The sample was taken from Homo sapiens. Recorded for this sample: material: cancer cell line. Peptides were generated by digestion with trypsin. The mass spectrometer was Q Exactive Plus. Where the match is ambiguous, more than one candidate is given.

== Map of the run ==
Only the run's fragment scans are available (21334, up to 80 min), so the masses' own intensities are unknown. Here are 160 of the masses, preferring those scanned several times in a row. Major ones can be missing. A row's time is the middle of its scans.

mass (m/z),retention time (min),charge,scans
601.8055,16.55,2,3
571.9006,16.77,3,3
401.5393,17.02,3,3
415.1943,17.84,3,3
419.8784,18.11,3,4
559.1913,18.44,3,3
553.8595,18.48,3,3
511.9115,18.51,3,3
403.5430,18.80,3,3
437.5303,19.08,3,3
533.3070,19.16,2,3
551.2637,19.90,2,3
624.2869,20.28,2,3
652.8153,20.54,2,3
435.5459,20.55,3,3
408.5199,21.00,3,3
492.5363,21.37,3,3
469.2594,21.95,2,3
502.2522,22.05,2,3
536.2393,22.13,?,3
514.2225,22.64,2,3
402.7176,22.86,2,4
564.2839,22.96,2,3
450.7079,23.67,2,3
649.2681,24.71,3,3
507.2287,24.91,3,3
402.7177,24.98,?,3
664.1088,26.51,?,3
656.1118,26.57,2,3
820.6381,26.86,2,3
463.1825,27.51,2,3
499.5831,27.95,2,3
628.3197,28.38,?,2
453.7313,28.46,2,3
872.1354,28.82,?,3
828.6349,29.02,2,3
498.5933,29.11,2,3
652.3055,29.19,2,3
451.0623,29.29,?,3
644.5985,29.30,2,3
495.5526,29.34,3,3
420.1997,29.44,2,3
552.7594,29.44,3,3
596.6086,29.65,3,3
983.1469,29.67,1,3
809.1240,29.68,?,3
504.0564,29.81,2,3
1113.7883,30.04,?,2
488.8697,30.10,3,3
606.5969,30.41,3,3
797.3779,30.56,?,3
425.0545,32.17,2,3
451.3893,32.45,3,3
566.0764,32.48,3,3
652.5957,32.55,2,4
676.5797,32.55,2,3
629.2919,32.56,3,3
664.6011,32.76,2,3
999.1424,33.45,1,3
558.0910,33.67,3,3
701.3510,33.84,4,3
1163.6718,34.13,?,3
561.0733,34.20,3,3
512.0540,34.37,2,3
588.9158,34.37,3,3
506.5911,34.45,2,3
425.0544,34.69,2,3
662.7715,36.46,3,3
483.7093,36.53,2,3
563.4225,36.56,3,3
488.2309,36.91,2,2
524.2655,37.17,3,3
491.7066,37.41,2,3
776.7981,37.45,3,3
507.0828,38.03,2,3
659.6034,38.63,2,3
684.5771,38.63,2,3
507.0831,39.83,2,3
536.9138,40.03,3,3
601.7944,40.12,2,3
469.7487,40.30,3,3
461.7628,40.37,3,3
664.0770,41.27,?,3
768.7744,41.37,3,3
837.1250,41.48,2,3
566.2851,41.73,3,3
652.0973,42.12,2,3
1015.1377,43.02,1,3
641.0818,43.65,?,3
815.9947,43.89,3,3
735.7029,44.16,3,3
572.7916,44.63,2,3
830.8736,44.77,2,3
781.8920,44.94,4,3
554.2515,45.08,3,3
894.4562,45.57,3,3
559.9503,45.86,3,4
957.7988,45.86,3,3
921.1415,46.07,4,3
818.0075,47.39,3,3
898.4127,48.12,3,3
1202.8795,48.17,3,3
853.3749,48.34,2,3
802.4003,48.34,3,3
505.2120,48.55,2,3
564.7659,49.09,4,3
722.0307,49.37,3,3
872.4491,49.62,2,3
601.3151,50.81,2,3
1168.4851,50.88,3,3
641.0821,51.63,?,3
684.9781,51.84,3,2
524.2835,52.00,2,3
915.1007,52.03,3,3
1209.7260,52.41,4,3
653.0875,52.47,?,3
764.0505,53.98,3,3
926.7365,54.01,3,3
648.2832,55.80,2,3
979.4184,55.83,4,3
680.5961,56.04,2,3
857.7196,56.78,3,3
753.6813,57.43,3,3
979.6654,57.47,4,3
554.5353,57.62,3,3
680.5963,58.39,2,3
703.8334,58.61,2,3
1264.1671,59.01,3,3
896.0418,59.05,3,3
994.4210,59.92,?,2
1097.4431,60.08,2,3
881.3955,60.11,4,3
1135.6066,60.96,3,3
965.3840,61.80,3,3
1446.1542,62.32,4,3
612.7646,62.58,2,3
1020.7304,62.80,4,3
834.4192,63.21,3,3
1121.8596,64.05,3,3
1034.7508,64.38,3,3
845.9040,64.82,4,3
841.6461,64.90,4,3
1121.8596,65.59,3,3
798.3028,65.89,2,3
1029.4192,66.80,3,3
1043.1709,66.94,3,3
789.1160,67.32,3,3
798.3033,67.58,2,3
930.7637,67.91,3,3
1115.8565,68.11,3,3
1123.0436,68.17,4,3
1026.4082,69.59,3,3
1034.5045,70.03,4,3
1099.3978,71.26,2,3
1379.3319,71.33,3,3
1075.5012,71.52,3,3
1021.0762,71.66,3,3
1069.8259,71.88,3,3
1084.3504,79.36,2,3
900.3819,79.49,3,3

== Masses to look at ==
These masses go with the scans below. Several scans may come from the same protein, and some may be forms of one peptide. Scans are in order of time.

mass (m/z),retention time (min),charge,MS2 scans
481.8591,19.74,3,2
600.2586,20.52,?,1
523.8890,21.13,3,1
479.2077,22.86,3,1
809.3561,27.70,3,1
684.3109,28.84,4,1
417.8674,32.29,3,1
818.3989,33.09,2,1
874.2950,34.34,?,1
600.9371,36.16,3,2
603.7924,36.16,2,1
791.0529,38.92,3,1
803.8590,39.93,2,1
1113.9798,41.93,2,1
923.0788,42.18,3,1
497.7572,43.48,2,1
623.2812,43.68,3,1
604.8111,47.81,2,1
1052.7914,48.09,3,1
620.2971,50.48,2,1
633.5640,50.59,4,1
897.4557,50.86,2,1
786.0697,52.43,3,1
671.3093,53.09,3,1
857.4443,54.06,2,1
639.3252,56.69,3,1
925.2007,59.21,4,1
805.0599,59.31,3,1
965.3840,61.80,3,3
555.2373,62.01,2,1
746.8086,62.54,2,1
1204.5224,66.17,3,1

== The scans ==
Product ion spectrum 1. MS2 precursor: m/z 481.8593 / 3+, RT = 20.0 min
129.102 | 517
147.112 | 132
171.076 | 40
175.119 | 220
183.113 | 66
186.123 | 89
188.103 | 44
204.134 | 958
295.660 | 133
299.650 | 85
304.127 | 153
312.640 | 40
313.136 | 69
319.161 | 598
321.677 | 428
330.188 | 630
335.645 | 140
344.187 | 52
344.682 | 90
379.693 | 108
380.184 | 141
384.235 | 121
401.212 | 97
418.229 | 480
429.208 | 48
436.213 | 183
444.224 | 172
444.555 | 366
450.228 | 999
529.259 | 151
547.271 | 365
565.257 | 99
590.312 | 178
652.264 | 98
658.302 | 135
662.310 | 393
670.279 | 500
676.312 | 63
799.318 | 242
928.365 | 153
Candidate: KGAGDGS[Phospho]DEEVDGK
P(correct): 99%
Alternative assignments: -
From: Myosin-9 (MYH9, P35579)
Annotated peaks: y1 147.112, y2 204.134, y3 319.161, y4 418.229, y5 547.271, y6 676.312, b2 186.123, b5 429.208, y1-H2O 129.102, y5-H2O 529.259, y6-H2O 658.302, b8-H3PO4 670.279, b8-H3PO4^2 335.645, b9-H3PO4 799.318, b10-H3PO4 928.365, a5 401.212

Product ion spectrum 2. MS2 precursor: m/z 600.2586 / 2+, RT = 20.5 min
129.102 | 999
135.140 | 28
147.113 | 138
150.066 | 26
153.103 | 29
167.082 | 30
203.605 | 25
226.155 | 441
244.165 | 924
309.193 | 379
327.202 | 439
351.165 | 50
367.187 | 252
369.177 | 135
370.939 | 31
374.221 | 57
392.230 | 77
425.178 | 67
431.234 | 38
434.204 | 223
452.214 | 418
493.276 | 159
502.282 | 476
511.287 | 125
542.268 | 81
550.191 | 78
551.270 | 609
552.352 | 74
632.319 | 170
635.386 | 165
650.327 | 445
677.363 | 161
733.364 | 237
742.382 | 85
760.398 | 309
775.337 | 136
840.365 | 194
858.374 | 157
Candidate: [Gln->pyro-Glu]-QEKT[Phospho]PKT[Phospho]PK
P(correct): 99%
Alternative assignments: -
From: Nucleophosmin (NPM1, P06748)
Annotated peaks: y1 147.113, y2 244.165, y3 425.178, y5 650.327, b3 369.177, b4 550.191, b6 775.337, y1-H2O 129.102, y2-H2O 226.155, y3-H3PO4 327.202, y5-H3PO4 552.352, y5-H2O 632.319, y6-H3PO4 733.364, y6-H3PO4^2 367.187, y7-H3PO4^2 431.234, b3-H2O 351.165, b4-H3PO4 452.214, b6-H3PO4 677.363, b7-H3PO4 858.374, precursor-H3PO4^2 551.270

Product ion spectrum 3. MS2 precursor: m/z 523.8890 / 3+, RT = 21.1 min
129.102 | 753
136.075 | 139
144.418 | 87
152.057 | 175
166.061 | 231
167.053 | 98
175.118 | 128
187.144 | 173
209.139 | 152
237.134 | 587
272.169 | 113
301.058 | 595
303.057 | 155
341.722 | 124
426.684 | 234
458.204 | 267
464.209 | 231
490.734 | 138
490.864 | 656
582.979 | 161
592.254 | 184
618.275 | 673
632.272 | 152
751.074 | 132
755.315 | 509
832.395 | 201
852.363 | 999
Candidate: VHS[Phospho]GEKPYQC[Carbamidomethyl]ER
P(correct): 99%
Alternative assignments: -
From: Zinc finger protein 740 (ZNF740, Q8NDX6)
Annotated peaks: y1 175.118, y4 592.254, y5 755.315, y6 852.363, y6^2 426.684, y7^2 490.734, y11^3 490.864, b2 237.134, y10-H3PO4^2 618.275, a2 209.139, immonium Y 136.075

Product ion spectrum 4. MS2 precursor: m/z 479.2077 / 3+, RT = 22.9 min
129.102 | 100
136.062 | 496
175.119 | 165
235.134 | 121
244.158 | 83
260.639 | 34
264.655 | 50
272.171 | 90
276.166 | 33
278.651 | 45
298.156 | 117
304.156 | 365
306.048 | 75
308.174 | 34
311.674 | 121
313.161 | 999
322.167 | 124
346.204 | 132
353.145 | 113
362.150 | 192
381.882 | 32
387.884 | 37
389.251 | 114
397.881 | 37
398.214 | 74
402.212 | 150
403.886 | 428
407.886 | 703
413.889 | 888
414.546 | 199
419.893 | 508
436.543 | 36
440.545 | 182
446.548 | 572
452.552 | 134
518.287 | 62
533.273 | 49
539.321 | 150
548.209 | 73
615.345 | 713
Candidate: RSS[Phospho]RSS[Phospho]PELTR
P(correct): 40%
Alternative assignments: RS[Phospho]SRSS[Phospho]PELTR 35%; RSSRS[Phospho]S[Phospho]PELTR 15%
The site of the modification is ambiguous.
From: Serine/arginine repetitive matrix protein 2 (SRRM2, Q9UQ35)
Annotated peaks for the first candidate: y1 175.119, y2 276.166, y3 389.251, y4 518.287, y5 615.345, y5^2 308.174, b3-H3PO4 313.161, b4-H3PO4^2 235.134, b5-H3PO4^2 278.651, b6-H3PO4^2 362.150, precursor-H3PO4^3 446.548

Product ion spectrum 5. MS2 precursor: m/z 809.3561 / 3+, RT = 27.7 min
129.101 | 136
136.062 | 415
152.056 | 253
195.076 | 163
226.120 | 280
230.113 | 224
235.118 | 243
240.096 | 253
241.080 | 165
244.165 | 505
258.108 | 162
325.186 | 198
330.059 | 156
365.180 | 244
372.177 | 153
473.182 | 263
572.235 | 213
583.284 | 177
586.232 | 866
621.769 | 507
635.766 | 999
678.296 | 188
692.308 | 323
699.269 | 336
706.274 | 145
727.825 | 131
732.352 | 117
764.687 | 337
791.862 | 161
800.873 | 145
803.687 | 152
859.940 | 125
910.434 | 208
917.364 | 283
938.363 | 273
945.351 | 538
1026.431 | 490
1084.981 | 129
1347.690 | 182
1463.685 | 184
Candidate: QESC[Carbamidomethyl]SPHHPQVLAQQGSGSS[Phospho]PK
P(correct): 65%
Alternative assignments: QESC[Carbamidomethyl]SPHHPQVLAQQGS[Phospho]GSSPK 15%; QESC[Carbamidomethyl]SPHHPQVLAQQGSGS[Phospho]SPK 10%
The site of the modification is ambiguous.
From: Zinc finger protein 687 (ZNF687, Q8N1G0)
Annotated peaks for the first candidate: y2 244.165, y7 699.269, y10 1026.431, y14 1463.685, y14^2 732.352, y15^2 800.873, y20^2 1084.981, b2 258.108, y1-H2O 129.101, y8-H3PO4^2 365.180, y9-NH3 938.363, b2-H2O 240.096, b2-NH3 241.080, b8-H2O 945.351, b8-H2O^2 473.182, b10-NH3^2 586.232, b11-NH3^2 635.766, b12-NH3^2 692.308, b13-NH3^2 727.825, b14-NH3^2 791.862, a2 230.113, precursor-NH3^3 803.687, PQ internal 226.120, PH internal 235.118, PQV internal 325.186, PHH internal 372.177

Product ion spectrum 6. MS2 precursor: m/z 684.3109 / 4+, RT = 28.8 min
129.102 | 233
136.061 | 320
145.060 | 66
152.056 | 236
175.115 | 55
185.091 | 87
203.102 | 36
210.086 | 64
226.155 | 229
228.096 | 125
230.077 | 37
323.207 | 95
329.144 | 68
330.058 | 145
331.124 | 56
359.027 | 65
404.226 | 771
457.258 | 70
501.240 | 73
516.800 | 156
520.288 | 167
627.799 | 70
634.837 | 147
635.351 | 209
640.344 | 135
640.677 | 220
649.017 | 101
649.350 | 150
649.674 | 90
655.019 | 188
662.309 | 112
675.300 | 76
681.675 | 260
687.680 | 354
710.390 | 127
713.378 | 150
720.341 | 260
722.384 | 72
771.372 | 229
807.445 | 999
Candidate: GSTTNDPPKQS[Phospho]PGSTS[Phospho]PKPPHTLSR
P(correct): 50%
Alternative assignments: GSTTNDPPKQS[Phospho]PGS[Phospho]TSPKPPHTLSR 20%; GSTTNDPPKQS[Phospho]PGST[Phospho]SPKPPHTLSR 10%; other 20%
The site of the modification is ambiguous.
From: Ribosomal RNA-processing protein 8 (RRP8, O43159), if the peptide is right
Annotated peaks for the first candidate: y6 710.390, y7 807.445, y7^2 404.226, y9^2 516.800, y14^2 771.372, y19^3 720.341, b2 145.060, y14-H3PO4^2 722.384, b3-H2O 228.096, b4-H2O 329.144, TT-H2O internal 185.091, TT internal 203.102, PK internal 226.155, ND internal 230.077, PPK internal 323.207, TND internal 331.124

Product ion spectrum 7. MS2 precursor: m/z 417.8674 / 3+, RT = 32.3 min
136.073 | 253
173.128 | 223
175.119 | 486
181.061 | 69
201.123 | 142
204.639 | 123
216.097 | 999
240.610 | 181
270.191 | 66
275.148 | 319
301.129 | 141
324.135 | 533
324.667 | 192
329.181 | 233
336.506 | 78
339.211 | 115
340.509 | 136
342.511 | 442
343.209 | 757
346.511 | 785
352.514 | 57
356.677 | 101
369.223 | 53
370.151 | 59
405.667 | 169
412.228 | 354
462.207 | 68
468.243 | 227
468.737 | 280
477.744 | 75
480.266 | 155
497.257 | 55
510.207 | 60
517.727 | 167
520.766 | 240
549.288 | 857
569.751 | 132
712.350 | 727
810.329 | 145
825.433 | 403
Candidate: SLQLAS[Phospho]WPNR
P(correct): 99%
Alternative assignments: -
From: E3 ubiquitin-protein ligase RNF26 (RNF26, Q9BY78)
Annotated peaks: y1 175.119, y5^2 370.151, y6 810.329, y6^2 405.667, y7^2 462.207, b2 201.123, b3 329.181, y6-H3PO4 712.350, y6-H3PO4^2 356.677, y7-H3PO4 825.433, y8-NH3^2 517.727, a2 173.128

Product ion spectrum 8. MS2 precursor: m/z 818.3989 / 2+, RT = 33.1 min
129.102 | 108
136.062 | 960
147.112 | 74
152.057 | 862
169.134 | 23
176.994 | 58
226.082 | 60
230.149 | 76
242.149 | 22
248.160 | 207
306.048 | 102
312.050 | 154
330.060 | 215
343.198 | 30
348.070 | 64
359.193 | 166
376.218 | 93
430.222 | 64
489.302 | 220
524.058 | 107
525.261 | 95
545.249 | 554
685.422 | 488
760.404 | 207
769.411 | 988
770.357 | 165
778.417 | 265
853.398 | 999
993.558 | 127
Candidate: IC[Carbamidomethyl]RDPQT[Phospho]PVLQTK
P(correct): 99%
Alternative assignments: -
From: Targeting protein for Xklp2 (TPX2, Q9ULW0)
Annotated peaks: y1 147.112, y2 248.160, y3 376.218, y4 489.302, y6 685.422, b3 430.222, b4 545.249, b6 770.357, y1-H2O 129.102, y2-H2O 230.149, y3-NH3 359.193, b7-H3PO4 853.398, b9-H3PO4^2 525.261, precursor-H3PO4^2 769.411, LQ internal 242.149, LQT internal 343.198

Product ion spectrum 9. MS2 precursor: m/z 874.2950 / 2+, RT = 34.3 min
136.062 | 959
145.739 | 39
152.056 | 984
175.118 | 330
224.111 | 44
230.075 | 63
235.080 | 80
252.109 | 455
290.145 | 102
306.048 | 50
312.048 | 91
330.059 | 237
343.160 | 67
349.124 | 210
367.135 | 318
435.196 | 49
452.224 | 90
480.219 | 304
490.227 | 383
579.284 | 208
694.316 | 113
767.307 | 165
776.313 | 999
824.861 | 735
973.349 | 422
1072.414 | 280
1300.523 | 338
Candidate: HNDIVDS[Phospho]DS[Phospho]DAEDR
P(correct): 99%
Alternative assignments: -
From: Nucleolar protein 14 (NOP14, P78316)
Annotated peaks: y1 175.118, y2 290.145, y4 490.227, b2 252.109, b3 367.135, b4 480.219, b5 579.284, b6 694.316, b2-NH3 235.080, b3-H2O 349.124, a2 224.111, a4 452.224, NDI internal 343.160

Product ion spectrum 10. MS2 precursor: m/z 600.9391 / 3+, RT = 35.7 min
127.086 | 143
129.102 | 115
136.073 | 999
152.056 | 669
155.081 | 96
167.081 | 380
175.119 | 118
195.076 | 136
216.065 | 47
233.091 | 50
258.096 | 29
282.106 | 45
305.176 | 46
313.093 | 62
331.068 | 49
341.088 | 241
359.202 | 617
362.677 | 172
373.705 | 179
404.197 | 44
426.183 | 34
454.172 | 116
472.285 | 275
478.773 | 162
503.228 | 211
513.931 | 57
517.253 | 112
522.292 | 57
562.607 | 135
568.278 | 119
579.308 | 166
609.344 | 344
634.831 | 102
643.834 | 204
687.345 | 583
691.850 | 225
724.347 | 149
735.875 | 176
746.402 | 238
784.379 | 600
Candidate: not identified

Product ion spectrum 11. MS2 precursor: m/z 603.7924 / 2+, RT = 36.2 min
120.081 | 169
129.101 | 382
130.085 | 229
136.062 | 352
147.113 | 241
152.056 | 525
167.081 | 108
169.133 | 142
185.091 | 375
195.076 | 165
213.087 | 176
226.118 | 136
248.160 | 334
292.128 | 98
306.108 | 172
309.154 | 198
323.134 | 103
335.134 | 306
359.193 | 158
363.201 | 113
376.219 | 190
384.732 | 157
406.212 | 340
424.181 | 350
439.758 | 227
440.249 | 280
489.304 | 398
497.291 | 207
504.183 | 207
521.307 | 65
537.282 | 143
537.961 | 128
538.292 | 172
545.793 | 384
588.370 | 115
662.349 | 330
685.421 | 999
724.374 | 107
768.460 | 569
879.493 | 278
Against scan 8, the neutral mass is about 429.21 Da lighter. Recurring here: that scan's y1, y2, y3, y4 and y6.
Candidate: DPQT[Phospho]PVLQTK
P(correct): 99%
Alternative assignments: -
From: Targeting protein for Xklp2 (TPX2, Q9ULW0)
Annotated peaks: y1 147.113, y2 248.160, y3 376.219, y4 489.304, y5 588.370, y6 685.421, b2 213.087, y1-H2O 129.101, y1-NH3 130.085, y3-NH3 359.193, y7-H3PO4 768.460, y7-H3PO4^2 384.732, y9-H3PO4^2 497.291, b2-H2O 195.076, b3-H2O 323.134, b4-H3PO4 424.181, a2 185.091, PQ internal 226.118, PQT[Phospho]P internal 504.183

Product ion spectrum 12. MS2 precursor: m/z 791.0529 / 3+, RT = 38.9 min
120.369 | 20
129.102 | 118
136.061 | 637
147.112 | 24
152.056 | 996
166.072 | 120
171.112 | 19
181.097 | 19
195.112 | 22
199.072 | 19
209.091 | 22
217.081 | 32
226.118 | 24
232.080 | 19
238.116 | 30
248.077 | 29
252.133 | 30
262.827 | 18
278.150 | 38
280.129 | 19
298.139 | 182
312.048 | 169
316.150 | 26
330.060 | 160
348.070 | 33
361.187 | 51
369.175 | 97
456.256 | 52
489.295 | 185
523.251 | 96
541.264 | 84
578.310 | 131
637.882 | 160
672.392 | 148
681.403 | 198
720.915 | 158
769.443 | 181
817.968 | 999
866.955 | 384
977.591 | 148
Candidate: ESVAAT[Phospho]PPPS[Phospho]PSLPAKPKPPSR
P(correct): 90%
Alternative assignments: -
From: Low-density lipoprotein receptor-related protein 2 (LRP2, P98164)
Annotated peaks: y4 456.256, y6 681.403, y9 977.591, y9^2 489.295, y12^2 637.882, y16^2 866.955, b2 217.081, b3 316.150, y13-H3PO4^2 672.392, y14-H3PO4^2 720.915, y15-H3PO4^2 769.443, y16-H3PO4^2 817.968, b2-H2O 199.072, b3-H2O 298.139, b4-H2O 369.175, b6-H3PO4 541.264, VA internal 171.112, PP internal 195.112

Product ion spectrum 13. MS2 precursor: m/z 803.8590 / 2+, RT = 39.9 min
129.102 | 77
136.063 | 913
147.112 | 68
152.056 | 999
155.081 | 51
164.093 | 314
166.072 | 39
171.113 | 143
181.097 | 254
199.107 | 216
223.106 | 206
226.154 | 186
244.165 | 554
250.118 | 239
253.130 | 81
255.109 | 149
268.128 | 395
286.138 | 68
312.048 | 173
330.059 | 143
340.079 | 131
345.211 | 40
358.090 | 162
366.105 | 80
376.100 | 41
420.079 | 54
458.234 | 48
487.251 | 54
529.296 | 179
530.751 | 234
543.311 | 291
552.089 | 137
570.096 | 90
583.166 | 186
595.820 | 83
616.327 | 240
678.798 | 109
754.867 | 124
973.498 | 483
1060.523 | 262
Candidate: unassigned

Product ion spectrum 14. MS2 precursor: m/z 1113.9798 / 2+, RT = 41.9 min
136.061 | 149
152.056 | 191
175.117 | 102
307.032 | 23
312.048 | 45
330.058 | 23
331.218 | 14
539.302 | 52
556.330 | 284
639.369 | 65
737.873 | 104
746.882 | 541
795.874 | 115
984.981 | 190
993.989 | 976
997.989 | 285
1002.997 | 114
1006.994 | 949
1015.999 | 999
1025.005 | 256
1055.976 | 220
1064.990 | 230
Candidate: [Gln->pyro-Glu]-QGSITS[Phospho]PQANEQSVT[Phospho]PQRR
P(correct): 70%
Alternative assignments: [Gln->pyro-Glu]-QGSITS[Phospho]PQANEQS[Phospho]VTPQRR 10%; [Gln->pyro-Glu]-QGS[Phospho]ITSPQANEQSVT[Phospho]PQRR 5%; other 15%
The site of the modification is ambiguous.
From: Serine/arginine repetitive matrix protein 2 (SRRM2, Q9UQ35)
Annotated peaks for the first candidate: y1 175.117, y2 331.218, y4 556.330, y13^2 795.874, y4-NH3 539.302, y5-H3PO4 639.369, y13-H3PO4^2 746.882, precursor-H3PO4^2 1064.990

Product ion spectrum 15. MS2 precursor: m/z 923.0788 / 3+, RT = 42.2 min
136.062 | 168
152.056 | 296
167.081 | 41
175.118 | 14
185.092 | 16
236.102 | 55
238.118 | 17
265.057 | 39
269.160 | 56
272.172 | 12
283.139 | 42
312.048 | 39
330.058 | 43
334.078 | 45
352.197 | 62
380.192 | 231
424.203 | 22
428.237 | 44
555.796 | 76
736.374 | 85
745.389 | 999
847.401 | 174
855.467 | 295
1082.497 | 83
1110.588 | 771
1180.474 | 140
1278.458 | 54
Candidate: S[Phospho]PS[Phospho]PPTQHTGQPPGQPSAPSQLSAPR
P(correct): 85%
Alternative assignments: other 15%
From: Rho GTPase-activating protein 17 (ARHGAP17, Q68EM7)
Annotated peaks: y1 175.118, y2 272.172, y8 855.467, y8^2 428.237, y11 1110.588, y11^2 555.796, y15^2 745.389, b2 265.057, b11 1278.458, b2-H3PO4 167.081, b3-H3PO4 334.078, b11-H3PO4 1180.474, PS internal 185.092, GQP internal 283.139, GQPP internal 380.192

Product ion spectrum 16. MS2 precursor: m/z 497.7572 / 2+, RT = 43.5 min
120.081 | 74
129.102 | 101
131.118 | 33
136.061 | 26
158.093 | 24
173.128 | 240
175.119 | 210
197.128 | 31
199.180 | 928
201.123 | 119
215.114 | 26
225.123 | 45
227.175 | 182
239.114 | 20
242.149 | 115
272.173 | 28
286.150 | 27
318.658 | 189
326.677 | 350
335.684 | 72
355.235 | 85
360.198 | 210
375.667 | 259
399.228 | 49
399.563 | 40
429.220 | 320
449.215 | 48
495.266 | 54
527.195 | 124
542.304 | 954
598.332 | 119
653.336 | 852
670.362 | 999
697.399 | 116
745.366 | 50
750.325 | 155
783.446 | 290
Candidate: LLQLS[Phospho]GQR
P(correct): 99%
Alternative assignments: -
From: TP53-binding protein 1 (TP53BP1, Q12888)
Annotated peaks: y1 175.119, y3 360.198, y4 527.195, b2 227.175, b3 355.235, y1-NH3 158.093, y2-NH3 286.150, y4-H3PO4 429.220, y4-H3PO4^2 215.114, y5-H3PO4 542.304, y6-H3PO4 670.362, y6-H2O 750.325, y6-H3PO4^2 335.684, y6-H2O^2 375.667, y7-H3PO4 783.446, a2 199.180, LQ internal 242.149

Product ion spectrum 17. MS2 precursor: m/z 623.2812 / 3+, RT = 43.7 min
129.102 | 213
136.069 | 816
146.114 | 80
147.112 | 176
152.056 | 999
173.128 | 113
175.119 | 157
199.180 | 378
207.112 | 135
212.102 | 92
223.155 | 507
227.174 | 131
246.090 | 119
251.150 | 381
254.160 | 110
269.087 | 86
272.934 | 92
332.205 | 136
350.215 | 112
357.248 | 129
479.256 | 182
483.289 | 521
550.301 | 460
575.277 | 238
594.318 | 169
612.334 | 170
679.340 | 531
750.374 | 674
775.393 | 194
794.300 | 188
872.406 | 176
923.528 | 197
Candidate: HIVEAEAMNYEGS[Phospho]PIK
P(correct): 99%
Alternative assignments: -
From: Nucleophosmin (NPM1, P06748)
Annotated peaks: y1 147.112, y3 357.248, b2 251.150, b3 350.215, b4 479.256, b5 550.301, b6 679.340, b7 750.374, y1-H2O 129.102, y5-H3PO4 483.289, y6-H3PO4 612.334, y7-H3PO4 775.393, b3-H2O 332.205, a2 223.155, MN internal 246.090

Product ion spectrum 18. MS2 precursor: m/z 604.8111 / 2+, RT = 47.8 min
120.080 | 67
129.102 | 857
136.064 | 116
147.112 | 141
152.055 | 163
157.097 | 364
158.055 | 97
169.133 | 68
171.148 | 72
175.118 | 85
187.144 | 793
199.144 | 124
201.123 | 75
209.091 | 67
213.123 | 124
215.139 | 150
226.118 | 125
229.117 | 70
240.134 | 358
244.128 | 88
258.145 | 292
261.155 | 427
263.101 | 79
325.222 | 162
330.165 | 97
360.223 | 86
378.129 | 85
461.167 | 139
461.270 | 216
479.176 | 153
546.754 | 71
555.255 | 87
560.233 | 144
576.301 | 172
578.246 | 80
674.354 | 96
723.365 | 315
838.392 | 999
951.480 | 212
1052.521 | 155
Candidate: none found

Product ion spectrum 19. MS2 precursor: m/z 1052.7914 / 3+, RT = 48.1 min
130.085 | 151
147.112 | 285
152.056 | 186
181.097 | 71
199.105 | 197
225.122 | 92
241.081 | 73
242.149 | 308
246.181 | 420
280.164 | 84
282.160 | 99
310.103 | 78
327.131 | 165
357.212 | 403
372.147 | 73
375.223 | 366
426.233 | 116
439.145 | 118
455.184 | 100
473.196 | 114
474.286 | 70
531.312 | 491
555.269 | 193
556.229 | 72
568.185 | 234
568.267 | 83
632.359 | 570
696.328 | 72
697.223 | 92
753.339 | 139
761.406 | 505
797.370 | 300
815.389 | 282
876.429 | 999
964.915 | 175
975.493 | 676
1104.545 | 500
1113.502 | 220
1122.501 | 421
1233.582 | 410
Candidate: IQENTQTPTVQEES[Phospho]EEEEVDETGVEVK
P(correct): 80%
Alternative assignments: IQENTQTPT[Phospho]VQEESEEEEVDETGVEVK 20%
The site of the modification is ambiguous.
From: Nascent polypeptide-associated complex subunit alpha (NACA, Q13765) (or a close relative)
Annotated peaks for the first candidate: y1 147.112, y2 246.181, y3 375.223, y4 474.286, y5 531.312, y6 632.359, y7 761.406, y8 876.429, y9 975.493, y10 1104.545, y11 1233.582, b2 242.149, b7 815.389, y1-NH3 130.085, y3-H2O 357.212, y20-H3PO4^2 1122.501, b2-NH3 225.122, b5-H2O 568.267, b6-H2O 696.328, b7-H2O 797.370, TP-H2O internal 181.097, TP internal 199.105, QEN internal 372.147, PTVQ internal 426.233, QENT internal 473.196

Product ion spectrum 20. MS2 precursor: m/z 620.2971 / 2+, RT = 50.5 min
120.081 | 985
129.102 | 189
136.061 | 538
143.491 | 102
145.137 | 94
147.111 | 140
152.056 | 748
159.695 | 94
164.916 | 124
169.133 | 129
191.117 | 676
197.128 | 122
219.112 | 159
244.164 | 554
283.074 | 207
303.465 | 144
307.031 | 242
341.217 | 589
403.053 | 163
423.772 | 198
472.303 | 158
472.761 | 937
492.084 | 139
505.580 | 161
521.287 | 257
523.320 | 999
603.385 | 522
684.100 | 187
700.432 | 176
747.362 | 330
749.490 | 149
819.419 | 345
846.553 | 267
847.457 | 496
Candidate: KS[Phospho]PPNASHPPK
P(correct): 50%
Alternative assignments: other 50%
From: CapZ-interacting protein (RCSD1, Q6JBY9), if the peptide is right
Annotated peaks: y1 147.111, y2 244.164, y3 341.217, y8 847.457, y1-H2O 129.102

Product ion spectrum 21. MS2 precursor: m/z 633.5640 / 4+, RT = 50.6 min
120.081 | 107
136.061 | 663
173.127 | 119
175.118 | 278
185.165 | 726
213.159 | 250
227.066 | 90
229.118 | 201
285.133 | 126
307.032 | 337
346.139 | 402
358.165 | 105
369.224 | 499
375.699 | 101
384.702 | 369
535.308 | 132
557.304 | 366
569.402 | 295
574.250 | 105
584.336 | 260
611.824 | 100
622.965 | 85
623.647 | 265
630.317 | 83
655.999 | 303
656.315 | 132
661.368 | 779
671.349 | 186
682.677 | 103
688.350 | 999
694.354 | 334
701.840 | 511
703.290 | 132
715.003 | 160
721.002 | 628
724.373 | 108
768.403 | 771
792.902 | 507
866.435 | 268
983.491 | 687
Candidate: no confident match

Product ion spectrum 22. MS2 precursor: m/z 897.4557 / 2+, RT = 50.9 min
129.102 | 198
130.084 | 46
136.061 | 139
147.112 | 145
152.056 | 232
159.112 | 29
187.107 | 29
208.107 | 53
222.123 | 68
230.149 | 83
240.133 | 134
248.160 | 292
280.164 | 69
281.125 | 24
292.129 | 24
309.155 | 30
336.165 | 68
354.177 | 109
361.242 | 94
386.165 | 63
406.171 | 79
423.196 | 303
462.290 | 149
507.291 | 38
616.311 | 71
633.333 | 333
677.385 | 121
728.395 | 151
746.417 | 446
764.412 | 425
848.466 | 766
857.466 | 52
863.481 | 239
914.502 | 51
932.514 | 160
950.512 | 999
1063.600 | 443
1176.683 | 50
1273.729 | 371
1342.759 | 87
Candidate: [Gln->pyro-Glu]-QKNS[Phospho]PLLSVSSQTITK
P(correct): 99%
Alternative assignments: -
From: RING finger protein 214 (RNF214, Q8ND24)
Annotated peaks: y1 147.112, y2 248.160, y3 361.242, y4 462.290, y6 677.385, y7 764.412, y8 863.481, y9 950.512, y10 1063.600, y11 1176.683, y12 1273.729, b2 240.133, b3 354.177, y1-H2O 129.102, y1-NH3 130.084, y2-H2O 230.149, y13-H3PO4 1342.759, b2-H2O 222.123, b3-H2O 336.165, b4-H3PO4 423.196, b6-H3PO4 633.333, b7-H3PO4 746.417, b9-H3PO4 932.514, precursor-H3PO4^2 848.466, SV-CO internal 159.112, SV internal 187.107

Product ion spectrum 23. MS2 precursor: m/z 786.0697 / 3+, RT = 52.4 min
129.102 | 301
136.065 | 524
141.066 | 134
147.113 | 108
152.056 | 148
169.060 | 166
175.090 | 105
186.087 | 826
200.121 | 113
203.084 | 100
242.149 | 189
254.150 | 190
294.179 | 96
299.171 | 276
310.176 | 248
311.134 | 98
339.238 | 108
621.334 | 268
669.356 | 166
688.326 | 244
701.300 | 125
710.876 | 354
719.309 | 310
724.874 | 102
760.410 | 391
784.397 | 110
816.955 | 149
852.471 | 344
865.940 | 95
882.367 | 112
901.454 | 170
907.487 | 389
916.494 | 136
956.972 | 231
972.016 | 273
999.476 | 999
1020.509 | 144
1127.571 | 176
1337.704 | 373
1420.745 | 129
Candidate: ANLQQAIVT[Phospho]PLKPVDNTYYK
P(correct): 99%
Alternative assignments: -
From: Targeting protein for Xklp2 (TPX2, Q9ULW0)
Annotated peaks: y1 147.113, y2 310.176, y5 688.326, y8 999.476, y9 1127.571, y11 1337.704, y11^2 669.356, y14^2 865.940, y15^2 901.454, b2 186.087, b3 299.171, y1-H2O 129.102, y12-H3PO4 1420.745, y12-H3PO4^2 710.876, y13-H3PO4^2 760.410, y14-H3PO4^2 816.955, y15-H3PO4^2 852.471, y16-H3PO4^2 916.494, y16-NH3^2 956.972, y17-H2O^2 1020.509, b2-NH3 169.060, LQ internal 242.149, PLK internal 339.238

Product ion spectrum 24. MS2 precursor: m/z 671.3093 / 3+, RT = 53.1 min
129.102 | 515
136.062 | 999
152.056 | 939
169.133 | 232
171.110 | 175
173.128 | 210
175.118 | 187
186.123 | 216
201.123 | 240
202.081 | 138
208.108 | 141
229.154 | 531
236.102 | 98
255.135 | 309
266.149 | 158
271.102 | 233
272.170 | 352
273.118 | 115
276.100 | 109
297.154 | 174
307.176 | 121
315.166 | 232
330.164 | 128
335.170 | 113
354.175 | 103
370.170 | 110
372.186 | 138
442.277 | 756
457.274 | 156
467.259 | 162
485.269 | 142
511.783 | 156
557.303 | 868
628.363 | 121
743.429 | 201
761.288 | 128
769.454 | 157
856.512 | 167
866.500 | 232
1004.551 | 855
Candidate: AGM[Oxidation]SSNQSISS[Phospho]PVLDAVPR
P(correct): 70%
Alternative assignments: AGM[Oxidation]SSNQSIS[Phospho]SPVLDAVPR 25%
The site of the modification is ambiguous.
From: Serine/arginine repetitive matrix protein 2 (SRRM2, Q9UQ35)
Annotated peaks for the first candidate: y1 175.118, y2 272.170, y3^2 186.123, y4 442.277, y5 557.303, y7 769.454, y8 866.500, b3 276.100, y10-H3PO4^2 511.783, b8-H2O 761.288

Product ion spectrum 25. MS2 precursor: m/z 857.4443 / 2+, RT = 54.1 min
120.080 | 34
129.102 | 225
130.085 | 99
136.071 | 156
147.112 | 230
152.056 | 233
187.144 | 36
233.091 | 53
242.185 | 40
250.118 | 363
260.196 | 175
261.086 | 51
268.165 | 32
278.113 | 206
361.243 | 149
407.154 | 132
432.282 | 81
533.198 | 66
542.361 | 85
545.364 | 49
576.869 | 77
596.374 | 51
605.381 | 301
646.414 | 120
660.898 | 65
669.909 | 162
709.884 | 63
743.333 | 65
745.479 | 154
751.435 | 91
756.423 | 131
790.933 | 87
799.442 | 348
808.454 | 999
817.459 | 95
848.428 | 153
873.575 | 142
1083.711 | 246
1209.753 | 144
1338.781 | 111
Candidate: NYEGS[Phospho]PIKVTLATLK
P(correct): 99%
Alternative assignments: -
From: Nucleophosmin (NPM1, P06748)
Annotated peaks: y1 147.112, y2 260.196, y3 361.243, y4 432.282, y5 545.364, y6 646.414, y7 745.479, y8 873.575, y10 1083.711, y10^2 542.361, b2 278.113, b3 407.154, y1-H2O 129.102, y1-NH3 130.085, y2-H2O 242.185, y11-H3PO4^2 576.869, y12-H3PO4 1209.753, y12-H3PO4^2 605.381, y13-H2O^2 709.884, y14-H3PO4^2 751.435, b2-NH3 261.086, b5-H3PO4 533.198, b7-H3PO4 743.333, a2 250.118, precursor-H3PO4^2 808.454

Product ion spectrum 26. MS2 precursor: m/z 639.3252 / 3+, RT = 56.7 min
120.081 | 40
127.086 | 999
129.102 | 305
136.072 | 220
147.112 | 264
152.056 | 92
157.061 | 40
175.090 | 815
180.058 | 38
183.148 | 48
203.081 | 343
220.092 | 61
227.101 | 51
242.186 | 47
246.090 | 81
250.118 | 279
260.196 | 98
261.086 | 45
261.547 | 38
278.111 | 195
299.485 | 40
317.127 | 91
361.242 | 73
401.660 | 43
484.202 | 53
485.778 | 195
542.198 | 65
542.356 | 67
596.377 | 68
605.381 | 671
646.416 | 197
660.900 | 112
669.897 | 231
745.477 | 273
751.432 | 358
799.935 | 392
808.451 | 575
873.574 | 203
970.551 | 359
Compared with scan 25, the neutral mass is about 202.08 Da heavier. Recurring here: scan 25's y1, y2, y3, y6, y7, y8 and y10^2.
Candidate: AMNYEGS[Phospho]PIKVTLATLK
P(correct): 99%
Alternative assignments: -
From: Nucleophosmin (NPM1, P06748)
Annotated peaks: y1 147.112, y2 260.196, y3 361.242, y6 646.416, y7 745.477, y8 873.574, y10^2 542.356, b2 203.081, b3 317.127, y1-H2O 129.102, y2-H2O 242.186, y12-H3PO4^2 605.381, y13-H3PO4^2 669.897, y14-H3PO4^2 751.432, y15-H3PO4^2 808.451, a2 175.090, MN internal 246.090, NY-CO internal 250.118, NY internal 278.111

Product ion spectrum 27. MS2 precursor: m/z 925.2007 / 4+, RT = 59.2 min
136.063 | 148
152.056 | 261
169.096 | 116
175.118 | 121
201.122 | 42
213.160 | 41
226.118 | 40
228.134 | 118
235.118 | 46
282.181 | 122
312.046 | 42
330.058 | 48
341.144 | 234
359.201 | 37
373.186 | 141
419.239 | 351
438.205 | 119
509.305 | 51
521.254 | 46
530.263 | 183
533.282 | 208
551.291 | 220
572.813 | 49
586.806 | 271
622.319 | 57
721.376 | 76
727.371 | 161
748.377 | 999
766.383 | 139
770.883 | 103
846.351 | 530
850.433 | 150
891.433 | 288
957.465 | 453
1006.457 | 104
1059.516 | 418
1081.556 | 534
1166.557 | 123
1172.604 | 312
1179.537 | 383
Candidate: AQHTLPQDPAIVQSSLGSASASPFQPHVPYS[Phospho]PFR
P(correct): 90%
Alternative assignments: -
From: Protein LSM14 homolog B (LSM14B, Q9BX40)
Annotated peaks: y1 175.118, y3 419.239, y6 846.351, y9 1179.537, y18^2 1006.457, b4 438.205, b5 551.291, b8 891.433, b10 1059.516, b10^2 530.263, b11 1172.604, b11^2 586.806, y6-H3PO4 748.377, y9-H3PO4 1081.556, y12-H3PO4^2 727.371, y13-H3PO4^2 770.883, y18-H3PO4^2 957.465, b5-H2O 533.282, b10-H2O^2 521.254, PA internal 169.096, SL internal 201.122, IV internal 213.160, PQ internal 226.118, VQ internal 228.134, PH internal 235.118, PAI internal 282.181, PQD internal 341.144, PFQ internal 373.186, PAIVQ internal 509.305, PQDPAI internal 622.319

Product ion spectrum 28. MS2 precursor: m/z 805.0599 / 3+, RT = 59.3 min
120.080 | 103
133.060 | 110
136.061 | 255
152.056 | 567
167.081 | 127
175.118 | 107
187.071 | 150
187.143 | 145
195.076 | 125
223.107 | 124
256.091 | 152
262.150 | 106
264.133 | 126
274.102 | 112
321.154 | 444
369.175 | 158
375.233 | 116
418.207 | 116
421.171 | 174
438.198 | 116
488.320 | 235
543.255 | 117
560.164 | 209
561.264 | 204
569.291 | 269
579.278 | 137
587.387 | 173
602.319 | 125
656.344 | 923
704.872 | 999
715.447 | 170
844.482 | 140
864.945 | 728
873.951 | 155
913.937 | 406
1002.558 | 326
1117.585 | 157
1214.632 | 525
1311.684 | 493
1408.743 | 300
Candidate: GESLSLPGPS[Phospho]PPPDGTEQVIISR
P(correct): 95%
Alternative assignments: -
From: Protein Niban 1 (NIBAN1, Q9BZQ8)
Annotated peaks: y1 175.118, y2 262.150, y3 375.233, y4 488.320, y5 587.387, y6 715.447, y7 844.482, y9 1002.558, y10 1117.585, y11 1214.632, y12 1311.684, y12^2 656.344, y13 1408.743, y13^2 704.872, y17^2 913.937, b2 187.071, b3 274.102, y17-H3PO4^2 864.945, b3-H2O 256.091, b4-H2O 369.175, b6-H2O 569.291

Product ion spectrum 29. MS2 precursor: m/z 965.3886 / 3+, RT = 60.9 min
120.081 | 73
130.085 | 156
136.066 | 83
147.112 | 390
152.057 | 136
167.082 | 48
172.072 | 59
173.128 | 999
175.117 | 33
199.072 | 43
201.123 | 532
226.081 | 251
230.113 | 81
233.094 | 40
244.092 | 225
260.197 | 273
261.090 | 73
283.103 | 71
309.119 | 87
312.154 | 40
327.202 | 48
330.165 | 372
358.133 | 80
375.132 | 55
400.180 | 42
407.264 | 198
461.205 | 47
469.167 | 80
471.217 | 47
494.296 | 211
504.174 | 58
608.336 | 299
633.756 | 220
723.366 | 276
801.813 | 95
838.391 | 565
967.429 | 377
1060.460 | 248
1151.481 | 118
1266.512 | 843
Candidate: SLEMENENLVENGADS[Phospho]DEDDNSFLK
P(correct): 99%
Alternative assignments: -
From: LIM domain and actin-binding protein 1 (LIMA1, Q9UHB6)
Annotated peaks: y1 147.112, y2 260.197, y3 407.264, y4 494.296, y5 608.336, y6 723.366, y7 838.391, y8 967.429, b2 201.123, b3 330.165, b4 461.205, b9 1060.460, y1-NH3 130.085, y10-H3PO4 1151.481, y11-H3PO4 1266.512, y11-H3PO4^2 633.756, b3-H2O 312.154, a2 173.128, NG internal 172.072, EN-H2O internal 226.081, EM-CO internal 233.094, EN internal 244.092, EM internal 261.090, NLV internal 327.202, NEN internal 358.133, MEN internal 375.132, VENG internal 400.180, NENL internal 471.217, EMEN internal 504.174, immonium F 120.081

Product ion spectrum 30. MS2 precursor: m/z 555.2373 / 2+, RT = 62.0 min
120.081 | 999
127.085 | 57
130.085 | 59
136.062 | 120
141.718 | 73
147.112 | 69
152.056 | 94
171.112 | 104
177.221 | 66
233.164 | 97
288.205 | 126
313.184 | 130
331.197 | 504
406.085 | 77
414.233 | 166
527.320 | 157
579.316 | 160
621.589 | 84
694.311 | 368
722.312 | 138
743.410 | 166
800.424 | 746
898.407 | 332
Candidate: LGFS[Phospho]LT[Phospho]PSK
P(correct): 98%
Alternative assignments: -
From: Coilin (COIL, P38432)
Annotated peaks: y1 147.112, y3 331.197, b2 171.112, y1-NH3 130.085, y3-H2O 313.184, y4-H3PO4 414.233, y5-H3PO4 527.320, y6-H3PO4 694.311, y8-H3PO4 898.407, immonium F 120.081

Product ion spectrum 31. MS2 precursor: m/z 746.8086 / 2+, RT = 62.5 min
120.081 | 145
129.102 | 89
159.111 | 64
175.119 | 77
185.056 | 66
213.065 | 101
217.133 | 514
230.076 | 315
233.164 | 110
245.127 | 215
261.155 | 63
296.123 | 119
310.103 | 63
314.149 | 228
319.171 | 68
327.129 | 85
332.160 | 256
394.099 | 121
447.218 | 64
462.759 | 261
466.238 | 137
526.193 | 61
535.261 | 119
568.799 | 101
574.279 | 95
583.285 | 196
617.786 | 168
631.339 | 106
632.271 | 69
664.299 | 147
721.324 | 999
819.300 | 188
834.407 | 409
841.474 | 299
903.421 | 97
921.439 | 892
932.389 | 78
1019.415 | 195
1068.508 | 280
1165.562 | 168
Candidate: DNPFSLGES[Phospho]FGSR
P(correct): 99%
Alternative assignments: -
From: ADP-ribosylation factor GTPase-activating protein 2 (ARFGAP2, Q8N6H7)
Annotated peaks: y1 175.119, y3 319.171, y4 466.238, y7 819.300, y8 932.389, y9 1019.415, y11^2 632.271, b2 230.076, b3 327.129, y5-H3PO4 535.261, y6-H3PO4 664.299, y7-H3PO4 721.324, y8-H3PO4 834.407, y9-H3PO4 921.439, y10-H3PO4 1068.508, y11-H3PO4 1165.562, y11-H3PO4^2 583.285, b3-NH3 310.103, PF-CO internal 217.133, PF internal 245.127, PFS-H2O internal 314.149, PFS internal 332.160, immonium F 120.081

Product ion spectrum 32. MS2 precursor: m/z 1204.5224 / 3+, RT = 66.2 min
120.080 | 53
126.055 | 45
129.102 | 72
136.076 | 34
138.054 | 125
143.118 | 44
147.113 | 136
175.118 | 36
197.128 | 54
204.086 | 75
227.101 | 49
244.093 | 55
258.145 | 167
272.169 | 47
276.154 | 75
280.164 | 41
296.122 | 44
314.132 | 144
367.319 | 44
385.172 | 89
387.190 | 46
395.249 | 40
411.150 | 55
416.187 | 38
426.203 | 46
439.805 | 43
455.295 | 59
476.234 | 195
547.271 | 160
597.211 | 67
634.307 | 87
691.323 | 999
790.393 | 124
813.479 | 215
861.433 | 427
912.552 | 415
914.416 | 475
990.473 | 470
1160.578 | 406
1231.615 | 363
Candidate: KNVLSSLAVYAEDS[Phospho]EPES[Phospho]DGEAGIEAVGSAAEEK
P(correct): 55%
Alternative assignments: KNVLSSLAVY[Phospho]AEDSEPES[Phospho]DGEAGIEAVGSAAEEK 30%; other 15%
The site of the modification is ambiguous.
From: SAP30-binding protein (SAP30BP, Q9UHR5)
Annotated peaks for the first candidate: y1 147.113, y2 276.154, y4 476.234, y5 547.271, y6 634.307, y7 691.323, y8 790.393, y9 861.433, y10 990.473, y12 1160.578, y13 1231.615, b4 455.295, b8 813.479, b9 912.552, y1-H2O 129.102, y2-H2O 258.145, y3-H2O 387.190, y19-H3PO4^2 914.416, EP internal 227.101, immonium Y 136.076

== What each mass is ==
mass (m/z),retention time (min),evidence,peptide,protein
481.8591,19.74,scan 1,KGAGDGS[Phospho]DEEVDGK,MYH9
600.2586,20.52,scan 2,[Gln->pyro-Glu]-QEKT[Phospho]PKT[Phospho]PK,NPM1
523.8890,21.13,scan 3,VHS[Phospho]GEKPYQC[Carbamidomethyl]ER,ZNF740
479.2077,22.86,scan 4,RSS[Phospho]RSS[Phospho]PELTR (site uncertain),SRRM2
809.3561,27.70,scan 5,QESC[Carbamidomethyl]SPHHPQVLAQQGSGSS[Phospho]PK (site uncertain),ZNF687
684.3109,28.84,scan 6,GSTTNDPPKQS[Phospho]PGSTS[Phospho]PKPPHTLSR (only a guess),"RRP8, if the peptide is right"
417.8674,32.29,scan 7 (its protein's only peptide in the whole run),SLQLAS[Phospho]WPNR,RNF26 (rests on one peptide)
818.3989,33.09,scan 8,IC[Carbamidomethyl]RDPQT[Phospho]PVLQTK,TPX2
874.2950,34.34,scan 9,HNDIVDS[Phospho]DS[Phospho]DAEDR,NOP14
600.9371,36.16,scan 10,unknown,-
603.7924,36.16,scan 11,DPQT[Phospho]PVLQTK,TPX2
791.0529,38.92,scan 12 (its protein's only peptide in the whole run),ESVAAT[Phospho]PPPS[Phospho]PSLPAKPKPPSR,LRP2 (rests on one peptide)
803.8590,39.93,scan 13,unknown,-
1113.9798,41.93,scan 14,[Gln->pyro-Glu]-QGSITS[Phospho]PQANEQSVT[Phospho]PQRR (site uncertain),SRRM2
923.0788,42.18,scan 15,S[Phospho]PS[Phospho]PPTQHTGQPPGQPSAPSQLSAPR,ARHGAP17
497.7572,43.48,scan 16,LLQLS[Phospho]GQR,TP53BP1
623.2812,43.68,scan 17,HIVEAEAMNYEGS[Phospho]PIK,NPM1
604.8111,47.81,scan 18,unknown,-
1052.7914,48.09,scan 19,IQENTQTPTVQEES[Phospho]EEEEVDETGVEVK (site uncertain),NACA (or a close relative)
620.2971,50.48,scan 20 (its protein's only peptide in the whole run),KS[Phospho]PPNASHPPK (only a guess),"RCSD1, if the peptide is right (rests on one peptide)"
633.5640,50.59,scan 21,unknown,-
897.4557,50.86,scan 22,[Gln->pyro-Glu]-QKNS[Phospho]PLLSVSSQTITK,RNF214
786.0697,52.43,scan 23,ANLQQAIVT[Phospho]PLKPVDNTYYK,TPX2
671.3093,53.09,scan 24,AGM[Oxidation]SSNQSISS[Phospho]PVLDAVPR (site uncertain),SRRM2
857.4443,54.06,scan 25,NYEGS[Phospho]PIKVTLATLK,NPM1
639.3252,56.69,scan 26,AMNYEGS[Phospho]PIKVTLATLK,NPM1
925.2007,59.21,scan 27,AQHTLPQDPAIVQSSLGSASASPFQPHVPYS[Phospho]PFR,LSM14B
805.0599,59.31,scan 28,GESLSLPGPS[Phospho]PPPDGTEQVIISR,NIBAN1
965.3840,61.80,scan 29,SLEMENENLVENGADS[Phospho]DEDDNSFLK,LIMA1
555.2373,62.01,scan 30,LGFS[Phospho]LT[Phospho]PSK,COIL
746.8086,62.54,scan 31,DNPFSLGES[Phospho]FGSR,ARFGAP2
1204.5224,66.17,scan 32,KNVLSSLAVYAEDS[Phospho]EPES[Phospho]DGEAGIEAVGSAAEEK (site uncertain),SAP30BP

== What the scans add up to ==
- Scans 2, 17, 25 and 26: 4 peptides of Nucleophosmin (NPM1, P06748). These scans cover residues 58-80 and 231-239 of its 294 residues.
- Scans 4, 14 and 24: 3 peptides of Serine/arginine repetitive matrix protein 2 (SRRM2, Q9UQ35). These scans cover residues 852-870, 1394-1412 and 1689-1699 of its 2752 residues.
- Scans 8, 11 and 23: 3 peptides of Targeting protein for Xklp2 (TPX2, Q9ULW0). These scans cover residues 64-83 and 363-375 of its 747 residues.